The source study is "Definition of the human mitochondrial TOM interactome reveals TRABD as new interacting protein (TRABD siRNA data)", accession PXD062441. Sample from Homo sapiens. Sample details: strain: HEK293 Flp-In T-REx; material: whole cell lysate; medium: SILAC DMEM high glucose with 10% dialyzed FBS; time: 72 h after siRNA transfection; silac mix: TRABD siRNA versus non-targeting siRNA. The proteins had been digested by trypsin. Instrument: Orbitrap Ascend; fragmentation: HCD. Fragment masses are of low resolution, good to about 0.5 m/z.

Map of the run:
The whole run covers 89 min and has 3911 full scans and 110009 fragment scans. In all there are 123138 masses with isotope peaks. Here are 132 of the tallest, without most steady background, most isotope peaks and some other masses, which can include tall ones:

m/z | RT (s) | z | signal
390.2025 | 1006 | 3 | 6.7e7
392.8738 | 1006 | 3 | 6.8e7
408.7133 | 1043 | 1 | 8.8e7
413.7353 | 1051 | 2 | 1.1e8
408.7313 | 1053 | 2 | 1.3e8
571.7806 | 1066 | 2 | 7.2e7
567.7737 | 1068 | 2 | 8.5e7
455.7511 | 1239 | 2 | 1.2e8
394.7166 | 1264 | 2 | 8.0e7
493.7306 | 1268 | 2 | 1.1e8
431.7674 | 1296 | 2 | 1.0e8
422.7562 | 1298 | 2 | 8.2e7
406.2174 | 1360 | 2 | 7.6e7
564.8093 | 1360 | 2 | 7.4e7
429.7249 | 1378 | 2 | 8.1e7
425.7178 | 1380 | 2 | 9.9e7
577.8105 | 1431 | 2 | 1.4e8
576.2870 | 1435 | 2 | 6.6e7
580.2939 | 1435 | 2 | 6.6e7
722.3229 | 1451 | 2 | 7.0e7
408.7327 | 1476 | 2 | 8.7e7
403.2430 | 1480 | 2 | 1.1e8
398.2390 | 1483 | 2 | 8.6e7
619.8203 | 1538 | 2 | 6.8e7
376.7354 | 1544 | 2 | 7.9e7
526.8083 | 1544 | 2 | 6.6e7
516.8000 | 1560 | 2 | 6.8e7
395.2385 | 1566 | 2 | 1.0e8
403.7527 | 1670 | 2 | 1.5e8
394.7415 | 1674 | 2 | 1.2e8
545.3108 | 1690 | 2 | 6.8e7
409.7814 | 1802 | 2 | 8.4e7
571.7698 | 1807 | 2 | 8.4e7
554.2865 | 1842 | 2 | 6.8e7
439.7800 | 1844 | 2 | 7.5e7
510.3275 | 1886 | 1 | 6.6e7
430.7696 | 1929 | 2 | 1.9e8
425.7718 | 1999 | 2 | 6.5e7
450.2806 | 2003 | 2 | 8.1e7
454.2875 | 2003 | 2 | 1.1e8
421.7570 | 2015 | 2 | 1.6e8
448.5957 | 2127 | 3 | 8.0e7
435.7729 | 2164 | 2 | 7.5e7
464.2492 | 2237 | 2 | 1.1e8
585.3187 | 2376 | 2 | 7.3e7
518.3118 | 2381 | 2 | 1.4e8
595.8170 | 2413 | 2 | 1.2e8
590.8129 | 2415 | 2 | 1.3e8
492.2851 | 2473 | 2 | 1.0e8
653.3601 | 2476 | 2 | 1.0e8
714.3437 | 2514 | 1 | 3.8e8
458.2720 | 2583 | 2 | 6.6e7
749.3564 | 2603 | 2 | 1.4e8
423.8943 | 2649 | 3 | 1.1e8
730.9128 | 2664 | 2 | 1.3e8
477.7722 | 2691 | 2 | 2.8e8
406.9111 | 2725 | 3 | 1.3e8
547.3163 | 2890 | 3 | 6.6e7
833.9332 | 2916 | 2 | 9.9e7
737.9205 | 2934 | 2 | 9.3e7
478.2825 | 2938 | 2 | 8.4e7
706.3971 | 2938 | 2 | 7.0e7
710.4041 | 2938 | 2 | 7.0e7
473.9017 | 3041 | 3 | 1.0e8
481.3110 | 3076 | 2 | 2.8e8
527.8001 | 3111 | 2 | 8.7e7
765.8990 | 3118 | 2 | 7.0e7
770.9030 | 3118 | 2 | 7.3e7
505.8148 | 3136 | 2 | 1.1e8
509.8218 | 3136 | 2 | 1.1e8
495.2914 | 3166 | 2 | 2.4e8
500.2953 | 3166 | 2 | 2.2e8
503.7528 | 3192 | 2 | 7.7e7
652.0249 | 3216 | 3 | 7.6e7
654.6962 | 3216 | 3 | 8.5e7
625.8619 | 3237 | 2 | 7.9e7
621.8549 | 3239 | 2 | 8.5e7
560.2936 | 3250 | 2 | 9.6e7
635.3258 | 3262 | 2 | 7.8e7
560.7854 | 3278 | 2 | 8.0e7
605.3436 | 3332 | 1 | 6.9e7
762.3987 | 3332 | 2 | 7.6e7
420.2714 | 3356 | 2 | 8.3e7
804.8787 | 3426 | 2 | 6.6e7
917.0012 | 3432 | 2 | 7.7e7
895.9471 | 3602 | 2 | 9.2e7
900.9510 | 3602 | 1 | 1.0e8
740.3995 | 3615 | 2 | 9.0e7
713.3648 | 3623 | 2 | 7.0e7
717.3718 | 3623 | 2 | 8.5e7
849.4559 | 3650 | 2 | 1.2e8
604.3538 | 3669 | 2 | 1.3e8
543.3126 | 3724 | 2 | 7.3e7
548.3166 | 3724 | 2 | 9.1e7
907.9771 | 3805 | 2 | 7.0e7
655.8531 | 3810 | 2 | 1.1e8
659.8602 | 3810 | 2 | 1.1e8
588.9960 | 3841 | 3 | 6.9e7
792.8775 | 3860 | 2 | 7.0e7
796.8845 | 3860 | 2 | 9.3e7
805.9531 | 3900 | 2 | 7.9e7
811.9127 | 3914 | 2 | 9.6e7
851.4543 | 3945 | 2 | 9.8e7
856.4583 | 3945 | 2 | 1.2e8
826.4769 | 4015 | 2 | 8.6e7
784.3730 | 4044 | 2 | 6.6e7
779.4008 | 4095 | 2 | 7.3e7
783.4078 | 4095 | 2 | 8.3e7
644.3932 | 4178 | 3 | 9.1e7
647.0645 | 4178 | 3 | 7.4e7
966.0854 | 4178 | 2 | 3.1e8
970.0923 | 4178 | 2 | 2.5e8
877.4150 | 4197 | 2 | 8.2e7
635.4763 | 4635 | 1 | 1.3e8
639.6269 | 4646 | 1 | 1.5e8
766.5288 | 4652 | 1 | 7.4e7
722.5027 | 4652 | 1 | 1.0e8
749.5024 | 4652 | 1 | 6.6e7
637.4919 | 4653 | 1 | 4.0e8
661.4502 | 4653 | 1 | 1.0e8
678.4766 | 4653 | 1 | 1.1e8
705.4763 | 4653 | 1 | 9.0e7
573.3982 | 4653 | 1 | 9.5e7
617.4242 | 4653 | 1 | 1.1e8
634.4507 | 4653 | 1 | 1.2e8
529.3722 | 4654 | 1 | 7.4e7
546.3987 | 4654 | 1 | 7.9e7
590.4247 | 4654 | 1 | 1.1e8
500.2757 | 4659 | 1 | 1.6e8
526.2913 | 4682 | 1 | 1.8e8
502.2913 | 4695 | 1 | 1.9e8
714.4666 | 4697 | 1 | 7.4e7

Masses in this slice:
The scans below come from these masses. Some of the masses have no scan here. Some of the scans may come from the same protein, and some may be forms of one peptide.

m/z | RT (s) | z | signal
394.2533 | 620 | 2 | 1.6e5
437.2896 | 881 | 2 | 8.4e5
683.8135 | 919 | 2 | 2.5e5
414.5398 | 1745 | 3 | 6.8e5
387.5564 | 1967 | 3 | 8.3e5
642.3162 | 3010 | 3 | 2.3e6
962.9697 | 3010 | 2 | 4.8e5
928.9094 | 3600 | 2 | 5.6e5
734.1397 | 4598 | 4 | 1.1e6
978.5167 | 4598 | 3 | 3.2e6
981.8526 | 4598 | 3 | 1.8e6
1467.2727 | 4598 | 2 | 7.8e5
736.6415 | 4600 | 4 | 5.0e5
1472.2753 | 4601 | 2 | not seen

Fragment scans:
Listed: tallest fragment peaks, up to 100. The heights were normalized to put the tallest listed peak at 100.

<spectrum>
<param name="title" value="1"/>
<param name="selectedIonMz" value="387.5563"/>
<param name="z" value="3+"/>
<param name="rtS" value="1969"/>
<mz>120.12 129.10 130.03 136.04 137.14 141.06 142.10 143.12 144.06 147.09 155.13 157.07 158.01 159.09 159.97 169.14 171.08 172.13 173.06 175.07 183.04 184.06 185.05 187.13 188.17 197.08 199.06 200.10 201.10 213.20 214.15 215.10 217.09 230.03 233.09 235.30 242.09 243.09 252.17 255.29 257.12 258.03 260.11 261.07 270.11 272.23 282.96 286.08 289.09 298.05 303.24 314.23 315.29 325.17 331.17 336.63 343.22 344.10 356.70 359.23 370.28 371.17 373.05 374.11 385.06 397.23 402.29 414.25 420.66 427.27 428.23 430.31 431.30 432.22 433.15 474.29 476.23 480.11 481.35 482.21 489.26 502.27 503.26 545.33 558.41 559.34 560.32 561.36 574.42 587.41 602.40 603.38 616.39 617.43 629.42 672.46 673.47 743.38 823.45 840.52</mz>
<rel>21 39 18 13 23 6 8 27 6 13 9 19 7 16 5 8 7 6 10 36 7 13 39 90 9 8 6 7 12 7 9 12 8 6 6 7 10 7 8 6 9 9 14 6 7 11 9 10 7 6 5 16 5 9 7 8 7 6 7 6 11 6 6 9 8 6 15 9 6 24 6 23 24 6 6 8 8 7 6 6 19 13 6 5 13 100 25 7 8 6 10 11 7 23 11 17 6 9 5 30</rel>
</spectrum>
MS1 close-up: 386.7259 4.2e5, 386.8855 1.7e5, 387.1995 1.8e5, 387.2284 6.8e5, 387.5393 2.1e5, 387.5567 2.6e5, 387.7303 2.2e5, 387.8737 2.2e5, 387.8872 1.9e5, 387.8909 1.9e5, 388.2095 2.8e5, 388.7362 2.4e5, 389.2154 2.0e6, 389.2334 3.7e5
Labelled peaks:
157.07  a2
185.05  y1 or b2
303.24  b3-H2O
314.23  y2
427.27  y3
428.23  y3 M+1
545.33  y9(2+)
558.41  y4
603.38  b6
672.46  y5
673.47  y5 M+1
743.38  y6
840.52  y7
Hits:
1) ALK[Label:13C(6)15N(2)]PANMLER[Label:13C(6)15N(4)]	99%

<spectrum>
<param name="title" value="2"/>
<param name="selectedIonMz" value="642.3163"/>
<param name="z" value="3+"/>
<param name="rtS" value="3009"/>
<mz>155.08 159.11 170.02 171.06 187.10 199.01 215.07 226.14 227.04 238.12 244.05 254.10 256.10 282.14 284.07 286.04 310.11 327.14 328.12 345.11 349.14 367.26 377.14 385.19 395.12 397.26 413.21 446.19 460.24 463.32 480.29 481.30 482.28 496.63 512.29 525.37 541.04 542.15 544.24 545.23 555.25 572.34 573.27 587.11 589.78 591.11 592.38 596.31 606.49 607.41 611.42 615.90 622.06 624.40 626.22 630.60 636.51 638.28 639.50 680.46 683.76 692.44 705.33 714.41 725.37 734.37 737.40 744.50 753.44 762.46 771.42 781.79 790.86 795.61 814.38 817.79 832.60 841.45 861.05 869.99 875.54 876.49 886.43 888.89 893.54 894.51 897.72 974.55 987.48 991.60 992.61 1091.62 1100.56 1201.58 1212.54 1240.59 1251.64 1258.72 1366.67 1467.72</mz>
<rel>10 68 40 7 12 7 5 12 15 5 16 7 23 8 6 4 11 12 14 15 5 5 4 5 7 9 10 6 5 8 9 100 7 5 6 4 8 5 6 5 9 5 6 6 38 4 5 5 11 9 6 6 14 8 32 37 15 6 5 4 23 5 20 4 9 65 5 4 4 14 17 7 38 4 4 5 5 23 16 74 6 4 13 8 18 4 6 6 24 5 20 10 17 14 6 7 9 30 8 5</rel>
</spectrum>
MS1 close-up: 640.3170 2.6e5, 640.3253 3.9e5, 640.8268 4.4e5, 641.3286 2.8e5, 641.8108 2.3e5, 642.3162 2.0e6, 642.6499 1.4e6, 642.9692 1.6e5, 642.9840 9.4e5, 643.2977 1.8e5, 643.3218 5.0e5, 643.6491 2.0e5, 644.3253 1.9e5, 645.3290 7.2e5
Labelled peaks:
155.08  y1
159.11  imm. W
226.14  b2-H2O
238.12  y2-H2O
244.05  b2
256.10  y2
327.14  b3-H2O
345.11  b3
367.26  y3-NH3
463.32  y4-H2O
481.30  y4
482.28  y4 M+1
596.31  y5
626.22  y10(2+)
636.51  precursor-H2O(3+)
683.76  y11(2+)
725.37  y12-H2O(2+)
734.37  y12(2+)
744.50  y6-H2O
762.46  y6
771.42  b13(2+)
790.86  y13(2+)
841.45  y14(2+)
861.05  y15-H2O(2+)
869.99  y15(2+)
893.54  y7
894.51  y7 M+1
992.61  y8
1091.62  y9
1251.64  y10
1366.67  y11
1467.72  y12
Hits:
1) WGTLTDC[Carbamidomethyl]VVMR[Label:13C(6)15N(4)]DPQTK[Label:13C(6)15N(2)]	99%

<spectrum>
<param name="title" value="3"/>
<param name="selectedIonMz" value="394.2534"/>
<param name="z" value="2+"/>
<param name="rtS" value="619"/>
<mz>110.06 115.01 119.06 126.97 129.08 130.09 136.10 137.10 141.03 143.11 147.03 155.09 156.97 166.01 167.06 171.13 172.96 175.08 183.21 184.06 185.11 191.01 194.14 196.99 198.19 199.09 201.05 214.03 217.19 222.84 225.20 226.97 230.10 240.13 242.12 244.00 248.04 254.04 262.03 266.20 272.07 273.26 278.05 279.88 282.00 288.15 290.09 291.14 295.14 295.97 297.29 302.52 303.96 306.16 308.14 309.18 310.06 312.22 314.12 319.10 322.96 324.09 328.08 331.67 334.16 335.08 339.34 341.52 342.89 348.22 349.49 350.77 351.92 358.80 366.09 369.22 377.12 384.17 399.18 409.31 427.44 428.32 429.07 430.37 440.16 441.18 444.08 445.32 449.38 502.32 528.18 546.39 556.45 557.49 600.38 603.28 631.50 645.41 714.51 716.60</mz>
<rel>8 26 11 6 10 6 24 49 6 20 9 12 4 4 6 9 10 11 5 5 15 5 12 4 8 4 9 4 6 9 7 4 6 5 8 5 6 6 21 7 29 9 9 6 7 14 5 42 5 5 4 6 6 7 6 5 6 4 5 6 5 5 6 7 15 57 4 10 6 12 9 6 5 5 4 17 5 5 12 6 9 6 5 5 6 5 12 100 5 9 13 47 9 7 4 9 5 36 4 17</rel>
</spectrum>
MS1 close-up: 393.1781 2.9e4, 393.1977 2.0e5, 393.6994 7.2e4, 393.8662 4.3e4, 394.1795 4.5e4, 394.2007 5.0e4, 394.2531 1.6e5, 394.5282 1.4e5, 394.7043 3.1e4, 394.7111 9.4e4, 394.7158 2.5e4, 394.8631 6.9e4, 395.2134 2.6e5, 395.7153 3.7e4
Labelled peaks:
115.01  a2
137.10  y1-H2O
143.11  b2
155.09  y1
242.12  b3
291.14  y2
348.22  y3
440.16  b5
445.32  y4
546.39  y5
645.41  y6
716.60  y7
Hits:
1) AAVTPGK[Label:13C(6)15N(2)]K[Label:13C(6)15N(2)]	99%

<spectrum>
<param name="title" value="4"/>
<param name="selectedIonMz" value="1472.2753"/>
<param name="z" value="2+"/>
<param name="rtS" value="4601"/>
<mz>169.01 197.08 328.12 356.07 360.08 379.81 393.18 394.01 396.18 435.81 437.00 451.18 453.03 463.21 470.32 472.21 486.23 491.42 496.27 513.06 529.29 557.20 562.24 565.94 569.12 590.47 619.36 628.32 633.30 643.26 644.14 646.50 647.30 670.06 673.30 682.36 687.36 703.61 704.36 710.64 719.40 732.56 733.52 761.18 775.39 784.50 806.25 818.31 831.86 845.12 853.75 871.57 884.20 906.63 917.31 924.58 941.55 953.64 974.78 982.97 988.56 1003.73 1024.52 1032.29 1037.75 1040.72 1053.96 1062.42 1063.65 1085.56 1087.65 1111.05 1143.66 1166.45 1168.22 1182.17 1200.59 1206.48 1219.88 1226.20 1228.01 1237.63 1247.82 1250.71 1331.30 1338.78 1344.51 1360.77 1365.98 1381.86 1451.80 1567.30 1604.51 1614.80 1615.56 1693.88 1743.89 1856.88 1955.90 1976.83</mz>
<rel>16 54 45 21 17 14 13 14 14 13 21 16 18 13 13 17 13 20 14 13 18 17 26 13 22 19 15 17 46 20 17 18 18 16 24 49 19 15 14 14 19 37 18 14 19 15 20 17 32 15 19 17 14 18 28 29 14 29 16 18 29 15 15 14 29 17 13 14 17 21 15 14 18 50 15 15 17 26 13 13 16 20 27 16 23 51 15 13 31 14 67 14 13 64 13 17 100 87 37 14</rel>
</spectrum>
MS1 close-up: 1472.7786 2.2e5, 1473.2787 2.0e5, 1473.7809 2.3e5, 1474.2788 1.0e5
Labelled peaks:
328.12  a5
356.07  b5
453.03  b6
569.12  y6
682.36  y7
687.36  a8
818.31  a9
917.31  b10
924.58  y9
988.56  b11
1037.75  y10
1087.65  b12
1166.45  y11
1200.59  b13
1237.63  y12
1338.78  y13
1451.80  y14
1614.80  y15
1743.89  y16
1856.88  y17
1955.90  y18
Hits:
1) VGAGAPVYMAAVLEYLTAEILELAGNAAR[Label:13C(6)15N(4)]	99%

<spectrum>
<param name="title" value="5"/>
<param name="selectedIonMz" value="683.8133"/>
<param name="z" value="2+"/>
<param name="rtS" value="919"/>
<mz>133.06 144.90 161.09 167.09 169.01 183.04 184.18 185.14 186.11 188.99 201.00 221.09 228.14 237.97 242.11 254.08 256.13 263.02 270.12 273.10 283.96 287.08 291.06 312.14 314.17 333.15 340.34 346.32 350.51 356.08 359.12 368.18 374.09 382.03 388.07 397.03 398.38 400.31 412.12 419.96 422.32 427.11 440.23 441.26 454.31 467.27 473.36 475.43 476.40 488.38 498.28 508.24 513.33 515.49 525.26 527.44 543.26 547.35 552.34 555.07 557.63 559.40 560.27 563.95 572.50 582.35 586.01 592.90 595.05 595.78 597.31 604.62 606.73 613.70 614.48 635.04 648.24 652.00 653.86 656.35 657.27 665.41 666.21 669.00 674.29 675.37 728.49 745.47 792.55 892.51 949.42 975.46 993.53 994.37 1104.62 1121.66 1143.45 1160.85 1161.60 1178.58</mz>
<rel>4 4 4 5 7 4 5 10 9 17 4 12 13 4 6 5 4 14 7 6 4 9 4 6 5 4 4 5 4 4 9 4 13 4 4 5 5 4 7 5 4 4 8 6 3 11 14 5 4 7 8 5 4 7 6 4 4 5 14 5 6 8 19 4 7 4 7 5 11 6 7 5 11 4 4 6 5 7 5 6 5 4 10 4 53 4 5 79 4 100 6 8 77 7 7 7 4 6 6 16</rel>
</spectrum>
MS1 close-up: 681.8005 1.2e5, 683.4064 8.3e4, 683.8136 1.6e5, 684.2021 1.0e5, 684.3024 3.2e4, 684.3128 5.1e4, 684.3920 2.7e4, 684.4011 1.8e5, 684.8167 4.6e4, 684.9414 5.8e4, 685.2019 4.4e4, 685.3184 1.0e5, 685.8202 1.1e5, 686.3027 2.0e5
Labelled peaks:
161.09  a2
167.09  y1-H2O
185.14  y1
188.99  b2
228.14  b3-H2O
356.08  b4-H2O
359.12  y3
374.09  b4
473.36  y4
543.26  y5-NH3
552.34  y10-H2O(2+)
560.27  y5
656.35  y6-H2O
674.29  y6
745.47  y7
892.51  y8
975.46  y9-H2O
993.53  y9
994.37  y9 M+1
1121.66  y10
1178.58  y11
Hits:
1) TSGQTFANSNSSR[Label:13C(6)15N(4)]	99%

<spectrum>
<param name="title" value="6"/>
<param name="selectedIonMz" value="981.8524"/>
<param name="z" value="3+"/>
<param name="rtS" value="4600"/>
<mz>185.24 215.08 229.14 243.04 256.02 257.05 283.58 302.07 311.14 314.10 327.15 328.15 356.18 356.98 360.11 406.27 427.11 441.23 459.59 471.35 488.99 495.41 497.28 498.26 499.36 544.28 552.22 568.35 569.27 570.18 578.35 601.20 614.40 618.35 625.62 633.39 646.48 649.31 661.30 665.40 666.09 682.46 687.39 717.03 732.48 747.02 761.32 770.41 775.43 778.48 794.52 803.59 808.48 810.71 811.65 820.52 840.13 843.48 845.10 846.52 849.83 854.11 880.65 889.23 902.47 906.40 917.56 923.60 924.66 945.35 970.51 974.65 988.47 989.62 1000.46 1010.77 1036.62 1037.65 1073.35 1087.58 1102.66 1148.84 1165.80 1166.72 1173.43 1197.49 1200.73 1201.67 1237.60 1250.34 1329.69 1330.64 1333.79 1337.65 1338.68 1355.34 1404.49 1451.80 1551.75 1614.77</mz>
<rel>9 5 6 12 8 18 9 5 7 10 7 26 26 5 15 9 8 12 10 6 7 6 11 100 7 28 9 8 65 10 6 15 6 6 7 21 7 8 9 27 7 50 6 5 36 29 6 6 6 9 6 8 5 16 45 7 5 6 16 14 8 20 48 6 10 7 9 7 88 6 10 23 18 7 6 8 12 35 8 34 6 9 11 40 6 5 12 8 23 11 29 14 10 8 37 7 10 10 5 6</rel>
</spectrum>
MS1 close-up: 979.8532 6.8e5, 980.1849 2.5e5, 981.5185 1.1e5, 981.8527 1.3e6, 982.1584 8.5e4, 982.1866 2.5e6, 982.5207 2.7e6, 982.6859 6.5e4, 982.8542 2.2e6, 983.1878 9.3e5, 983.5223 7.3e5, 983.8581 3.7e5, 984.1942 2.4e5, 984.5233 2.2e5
Same neutral mass as scan 4, in a different charge state and at about the same time. The peaks in common include scan 4's y7, y9, y10, y11, y12, y13, y14 and y15.
Labelled peaks:
185.24  y1
256.02  y2
327.15  y3
328.15  a5
356.18  b5
406.27  y8(2+)
441.23  y4
498.26  y5
499.36  y5 M+1
544.28  b12(2+)
552.22  b7
569.27  y6
570.18  y6 M+1
665.40  b14(2+) or y7-NH3
682.46  y7
687.39  a8
747.02  b15(2+)
803.59  b16(2+)
811.65  y8
845.10  b17-H2O(2+)
846.52  b9
854.11  b17(2+)
880.65  b18-H2O(2+)
917.56  b10
924.66  y9
970.51  b11-H2O
988.47  b11
989.62  b11 M+1
1010.77  b20(2+)
1037.65  y10
1087.58  b12
1166.72  y11
1200.73  b13
1201.67  b13 M+1
1237.60  y12
1329.69  b14
1330.64  b14 M+1
1338.68  y13
1451.80  y14
1614.77  y15
Hits:
1) VGAGAPVYMAAVLEYLTAEILELAGNAAR[Label:13C(6)15N(4)]	99%

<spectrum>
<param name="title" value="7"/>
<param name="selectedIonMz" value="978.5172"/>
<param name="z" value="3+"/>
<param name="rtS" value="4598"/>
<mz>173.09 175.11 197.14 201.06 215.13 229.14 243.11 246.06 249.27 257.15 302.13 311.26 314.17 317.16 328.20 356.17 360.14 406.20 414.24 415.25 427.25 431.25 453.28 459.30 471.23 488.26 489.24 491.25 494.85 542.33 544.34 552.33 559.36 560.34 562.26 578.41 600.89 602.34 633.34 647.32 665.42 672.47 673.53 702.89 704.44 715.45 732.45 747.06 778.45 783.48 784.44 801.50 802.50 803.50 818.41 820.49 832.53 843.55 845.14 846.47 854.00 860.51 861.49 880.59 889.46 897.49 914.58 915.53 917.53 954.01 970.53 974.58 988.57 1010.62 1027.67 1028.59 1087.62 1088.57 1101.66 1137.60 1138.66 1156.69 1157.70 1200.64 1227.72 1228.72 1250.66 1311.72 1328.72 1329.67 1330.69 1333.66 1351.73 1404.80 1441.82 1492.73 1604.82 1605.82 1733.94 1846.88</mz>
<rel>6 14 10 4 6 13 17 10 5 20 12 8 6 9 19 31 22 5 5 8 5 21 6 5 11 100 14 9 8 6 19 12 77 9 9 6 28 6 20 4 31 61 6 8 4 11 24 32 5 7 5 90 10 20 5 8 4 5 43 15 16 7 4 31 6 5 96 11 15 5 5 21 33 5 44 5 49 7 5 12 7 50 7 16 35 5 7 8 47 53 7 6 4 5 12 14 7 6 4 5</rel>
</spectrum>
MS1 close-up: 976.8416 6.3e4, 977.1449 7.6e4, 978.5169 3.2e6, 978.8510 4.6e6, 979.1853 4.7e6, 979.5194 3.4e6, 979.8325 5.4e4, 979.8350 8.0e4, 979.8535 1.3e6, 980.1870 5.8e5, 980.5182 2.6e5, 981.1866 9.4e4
Compared with scan 6, this peptide measures about 10.01 Da lighter. Shared peaks include that scan's b10, b11, b12, b12(2+), b13, b14, b15(2+) and b17(2+). Moved by the same mass: scan 6's y1 to 175.11, y2 to 246.06, y3 to 317.16, y4 to 431.25, y5 to 488.26.
Labelled peaks:
175.11  y1
229.14  y2-NH3
246.06  y2
257.15  a4
317.16  y3
356.17  b5
414.24  y4-NH3
431.25  y4
453.28  b6
471.23  y5-NH3
488.26  y5
489.24  y5 M+1
494.85  b11(2+)
542.33  y6-NH3
544.34  b12(2+)
552.33  b7
559.36  y6
560.34  y6 M+1
600.89  b13(2+)
665.42  b14(2+)
672.47  y7
673.53  y7 M+1
715.45  b8
747.06  b15(2+)
783.48  y8-H2O
801.50  y8
802.50  y8 M+1
845.14  b17-H2O(2+)
846.47  b9
854.00  b17(2+)
880.59  b18-H2O(2+)
897.49  y9-NH3
914.58  y9
915.53  y9 M+1
917.53  b10
954.01  b19(2+)
970.53  b11-H2O
988.57  b11
1027.67  y10
1028.59  y10 M+1
1087.62  b12
1088.57  b12 M+1
1156.69  y11
1157.70  y11 M+1
1200.64  b13
1227.72  y12
1228.72  y12 M+1
1328.72  y13
1329.67  b14
1330.69  b14 M+1
1441.82  y14
1492.73  b15
1604.82  y15
1733.94  y16
Hits:
1) VGAGAPVYMAAVLEYLTAEILELAGNAAR	99%

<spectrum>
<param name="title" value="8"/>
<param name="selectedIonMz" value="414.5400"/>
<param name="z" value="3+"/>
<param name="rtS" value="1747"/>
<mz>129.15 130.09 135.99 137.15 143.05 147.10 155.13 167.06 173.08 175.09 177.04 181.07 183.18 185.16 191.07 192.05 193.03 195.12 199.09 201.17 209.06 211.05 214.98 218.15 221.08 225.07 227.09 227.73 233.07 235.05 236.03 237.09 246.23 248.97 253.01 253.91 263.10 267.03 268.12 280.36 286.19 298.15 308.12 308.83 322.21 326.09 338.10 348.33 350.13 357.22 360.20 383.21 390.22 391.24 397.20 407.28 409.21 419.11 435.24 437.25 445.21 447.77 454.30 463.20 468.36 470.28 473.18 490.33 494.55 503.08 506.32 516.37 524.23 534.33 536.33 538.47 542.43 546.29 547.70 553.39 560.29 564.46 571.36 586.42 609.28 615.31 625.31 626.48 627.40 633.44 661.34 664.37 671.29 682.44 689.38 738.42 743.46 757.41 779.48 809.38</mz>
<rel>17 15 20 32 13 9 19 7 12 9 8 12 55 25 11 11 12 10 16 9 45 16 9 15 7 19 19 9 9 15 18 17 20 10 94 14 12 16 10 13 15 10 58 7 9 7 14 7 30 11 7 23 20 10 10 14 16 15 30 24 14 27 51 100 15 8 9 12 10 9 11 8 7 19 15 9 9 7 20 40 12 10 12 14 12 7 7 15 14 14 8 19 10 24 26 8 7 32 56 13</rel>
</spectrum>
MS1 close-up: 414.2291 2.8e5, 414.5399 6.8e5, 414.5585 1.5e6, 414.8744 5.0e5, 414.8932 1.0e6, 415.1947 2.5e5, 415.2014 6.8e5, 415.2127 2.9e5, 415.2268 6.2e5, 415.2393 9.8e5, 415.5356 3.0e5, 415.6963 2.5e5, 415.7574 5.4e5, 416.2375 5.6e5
Labelled peaks:
137.15  y1-H2O
155.13  y1
286.19  y2 or y5(2+)
348.33  b3
357.22  y3
447.77  y8(2+)
470.28  y4
524.23  b5-H2O
571.36  y5
671.29  b6
757.41  y7
Hits:
1) FAEHGETLAMK[Label:13C(6)15N(2)]	90%

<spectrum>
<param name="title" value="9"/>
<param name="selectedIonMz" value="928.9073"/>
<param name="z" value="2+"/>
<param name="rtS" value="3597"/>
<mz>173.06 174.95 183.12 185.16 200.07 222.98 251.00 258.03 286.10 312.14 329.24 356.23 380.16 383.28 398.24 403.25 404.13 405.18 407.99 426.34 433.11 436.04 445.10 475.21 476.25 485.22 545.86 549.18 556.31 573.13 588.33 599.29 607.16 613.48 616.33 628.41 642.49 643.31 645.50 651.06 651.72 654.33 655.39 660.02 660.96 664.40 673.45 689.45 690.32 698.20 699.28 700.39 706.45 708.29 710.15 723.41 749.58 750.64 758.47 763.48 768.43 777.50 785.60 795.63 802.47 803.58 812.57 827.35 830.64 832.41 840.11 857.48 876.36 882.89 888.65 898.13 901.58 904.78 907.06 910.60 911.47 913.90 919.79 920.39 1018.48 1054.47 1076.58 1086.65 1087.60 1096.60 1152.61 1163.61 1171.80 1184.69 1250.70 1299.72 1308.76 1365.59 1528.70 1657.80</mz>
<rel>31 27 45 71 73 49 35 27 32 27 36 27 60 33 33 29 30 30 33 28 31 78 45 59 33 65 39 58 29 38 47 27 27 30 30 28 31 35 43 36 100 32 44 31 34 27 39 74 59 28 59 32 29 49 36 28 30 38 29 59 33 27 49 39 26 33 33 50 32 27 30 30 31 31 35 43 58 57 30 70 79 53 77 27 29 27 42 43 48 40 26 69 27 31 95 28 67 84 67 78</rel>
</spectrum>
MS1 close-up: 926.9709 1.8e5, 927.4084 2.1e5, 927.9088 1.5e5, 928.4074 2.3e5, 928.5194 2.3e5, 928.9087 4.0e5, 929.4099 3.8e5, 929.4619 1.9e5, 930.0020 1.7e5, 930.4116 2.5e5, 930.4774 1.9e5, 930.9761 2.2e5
Labelled peaks:
183.12  b2-NH3
185.16  y1
200.07  b2
312.14  b3-NH3
329.24  b3
403.25  y3
475.21  b4-NH3
607.16  b5
832.41  y6
919.79  precursor-H2O(2+)
1076.58  y8
1163.61  y9
1250.70  y10
1365.59  y11
1528.70  y12
1657.80  y13
Hits:
1) AQEYDSSFPNWEFAR[Label:13C(6)15N(4)]	99%

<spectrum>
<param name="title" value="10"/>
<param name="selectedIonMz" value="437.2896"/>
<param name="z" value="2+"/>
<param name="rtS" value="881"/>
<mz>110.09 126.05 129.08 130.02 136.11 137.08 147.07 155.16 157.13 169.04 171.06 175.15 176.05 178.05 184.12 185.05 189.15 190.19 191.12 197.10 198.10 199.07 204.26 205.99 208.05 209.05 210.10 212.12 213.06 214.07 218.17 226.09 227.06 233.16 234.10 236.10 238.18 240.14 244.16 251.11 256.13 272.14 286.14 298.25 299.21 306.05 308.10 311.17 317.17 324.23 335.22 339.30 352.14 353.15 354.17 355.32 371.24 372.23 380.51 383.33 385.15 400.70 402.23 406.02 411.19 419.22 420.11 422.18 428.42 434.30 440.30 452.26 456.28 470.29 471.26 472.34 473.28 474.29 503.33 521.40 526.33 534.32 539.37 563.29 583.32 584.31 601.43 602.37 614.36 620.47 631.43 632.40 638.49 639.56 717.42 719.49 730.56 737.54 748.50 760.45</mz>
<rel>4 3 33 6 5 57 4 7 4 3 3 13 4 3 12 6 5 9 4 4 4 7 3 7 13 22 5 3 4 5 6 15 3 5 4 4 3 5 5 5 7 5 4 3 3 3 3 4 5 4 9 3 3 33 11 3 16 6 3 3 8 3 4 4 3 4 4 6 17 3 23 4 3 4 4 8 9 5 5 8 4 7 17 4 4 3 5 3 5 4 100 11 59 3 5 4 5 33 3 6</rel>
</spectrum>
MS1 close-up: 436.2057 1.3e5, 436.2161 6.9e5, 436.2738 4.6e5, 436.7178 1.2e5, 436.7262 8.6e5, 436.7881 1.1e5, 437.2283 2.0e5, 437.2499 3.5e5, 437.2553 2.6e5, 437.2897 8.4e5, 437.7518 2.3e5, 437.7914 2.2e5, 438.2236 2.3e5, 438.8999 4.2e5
Labelled peaks:
137.08  y1-H2O
155.16  y1
218.17  b2-H2O
238.18  y2-H2O
256.13  y2
335.22  b3 or y3-H2O
353.15  y3
354.17  y3 M+1
428.42  precursor-H2O(2+)
434.30  b4
440.30  y4
539.37  y5
601.43  b6-NH3
620.47  y6-H2O
638.49  y6
639.56  y6 M+1
737.54  y7
Hits:
1) K[Label:13C(6)15N(2)]VVVSPTK[Label:13C(6)15N(2)]	99%

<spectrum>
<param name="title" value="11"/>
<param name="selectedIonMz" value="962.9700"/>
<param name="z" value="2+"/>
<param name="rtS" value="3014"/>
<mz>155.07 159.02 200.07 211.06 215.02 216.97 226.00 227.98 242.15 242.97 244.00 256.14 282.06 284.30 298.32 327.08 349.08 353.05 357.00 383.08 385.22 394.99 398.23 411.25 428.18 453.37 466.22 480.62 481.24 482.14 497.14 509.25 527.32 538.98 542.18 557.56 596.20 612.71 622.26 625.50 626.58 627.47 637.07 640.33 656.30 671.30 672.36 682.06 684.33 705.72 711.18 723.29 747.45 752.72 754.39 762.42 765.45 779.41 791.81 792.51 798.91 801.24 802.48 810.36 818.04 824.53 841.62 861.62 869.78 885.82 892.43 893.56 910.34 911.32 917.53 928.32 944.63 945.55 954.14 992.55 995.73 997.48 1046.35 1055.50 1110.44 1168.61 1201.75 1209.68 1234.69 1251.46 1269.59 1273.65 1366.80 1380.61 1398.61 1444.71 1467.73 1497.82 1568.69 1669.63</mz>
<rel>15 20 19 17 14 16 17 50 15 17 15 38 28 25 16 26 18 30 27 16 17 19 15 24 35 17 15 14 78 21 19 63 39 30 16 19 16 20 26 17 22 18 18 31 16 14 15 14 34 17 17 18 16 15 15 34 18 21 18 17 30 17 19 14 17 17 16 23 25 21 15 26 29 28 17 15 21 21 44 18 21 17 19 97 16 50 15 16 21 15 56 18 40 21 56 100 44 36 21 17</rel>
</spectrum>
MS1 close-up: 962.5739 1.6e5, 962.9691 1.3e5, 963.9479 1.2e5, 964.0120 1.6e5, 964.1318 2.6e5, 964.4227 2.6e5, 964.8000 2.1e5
The same neutral mass as scan 2, at another charge and at about the same time. Shared peaks include scan 2's y4, y5, y6, y7, y8, y11, y12 and y14(2+).
Labelled peaks:
155.07  y1
256.14  y2
327.08  b3-H2O
481.24  y4
482.14  y4 M+1
596.20  y5
656.30  b6-H2O
684.33  y11(2+)
762.42  y6
841.62  y14(2+)
893.56  y7
954.14  precursor-H2O(2+)
992.55  y8
1366.80  y11
1444.71  b12
1467.73  y12
1669.63  b14
Hits:
1) WGTLTDC[Carbamidomethyl]VVMR[Label:13C(6)15N(4)]DPQTK[Label:13C(6)15N(2)]	99%

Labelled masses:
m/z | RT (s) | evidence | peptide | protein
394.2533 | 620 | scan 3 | AAVTPGK[Label:13C(6)15N(2)]K[Label:13C(6)15N(2)] | NCL
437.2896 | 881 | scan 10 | K[Label:13C(6)15N(2)]VVVSPTK[Label:13C(6)15N(2)] | NCL
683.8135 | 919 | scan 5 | TSGQTFANSNSSR[Label:13C(6)15N(4)] | KIF2C
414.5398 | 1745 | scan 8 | FAEHGETLAMK[Label:13C(6)15N(2)] | NAA15 (or a close relative)
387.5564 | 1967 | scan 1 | ALK[Label:13C(6)15N(2)]PANMLER[Label:13C(6)15N(4)] | NAA15
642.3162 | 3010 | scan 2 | WGTLTDC[Carbamidomethyl]VVMR[Label:13C(6)15N(4)]DPQTK[Label:13C(6)15N(2)] | HNRNPA3
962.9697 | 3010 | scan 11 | WGTLTDC[Carbamidomethyl]VVMR[Label:13C(6)15N(4)]DPQTK[Label:13C(6)15N(2)] | HNRNPA3
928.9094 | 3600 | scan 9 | AQEYDSSFPNWEFAR[Label:13C(6)15N(4)] | KIF2C
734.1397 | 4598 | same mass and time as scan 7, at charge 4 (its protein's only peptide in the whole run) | VGAGAPVYMAAVLEYLTAEILELAGNAAR | H2AC18 (or a close relative) (rests on one peptide)
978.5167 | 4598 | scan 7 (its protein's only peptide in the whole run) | VGAGAPVYMAAVLEYLTAEILELAGNAAR | H2AC18 (or a close relative) (rests on one peptide)
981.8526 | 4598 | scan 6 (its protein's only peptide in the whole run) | VGAGAPVYMAAVLEYLTAEILELAGNAAR[Label:13C(6)15N(4)] | H2AC18 (or a close relative) (rests on one peptide)
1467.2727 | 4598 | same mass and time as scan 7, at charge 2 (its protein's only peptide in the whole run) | VGAGAPVYMAAVLEYLTAEILELAGNAAR | H2AC18 (or a close relative) (rests on one peptide)
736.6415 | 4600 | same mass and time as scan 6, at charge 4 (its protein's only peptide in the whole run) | VGAGAPVYMAAVLEYLTAEILELAGNAAR[Label:13C(6)15N(4)] | H2AC18 (or a close relative) (rests on one peptide)
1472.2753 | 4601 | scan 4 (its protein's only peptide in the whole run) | VGAGAPVYMAAVLEYLTAEILELAGNAAR[Label:13C(6)15N(4)] | H2AC18 (or a close relative) (rests on one peptide)

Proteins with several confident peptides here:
- Scans 1 and 8: 2 peptides of N-alpha-acetyltransferase 15, NatA auxiliary subunit (NAA15, Q9BXJ9). These scans cover residues 42-52 and 267-276 of its 866 residues. 1 of the peptides could also come from a close relative.
- Scans 3 and 10: 2 peptides of Nucleolin (NCL, P19338). These scans cover residues 63-70 and 81-88 of its 710 residues.
- Scans 5 and 9: 2 peptides of Kinesin-like protein KIF2C (KIF2C, Q99661). These scans cover residues 220-234 and 457-469 of its 725 residues.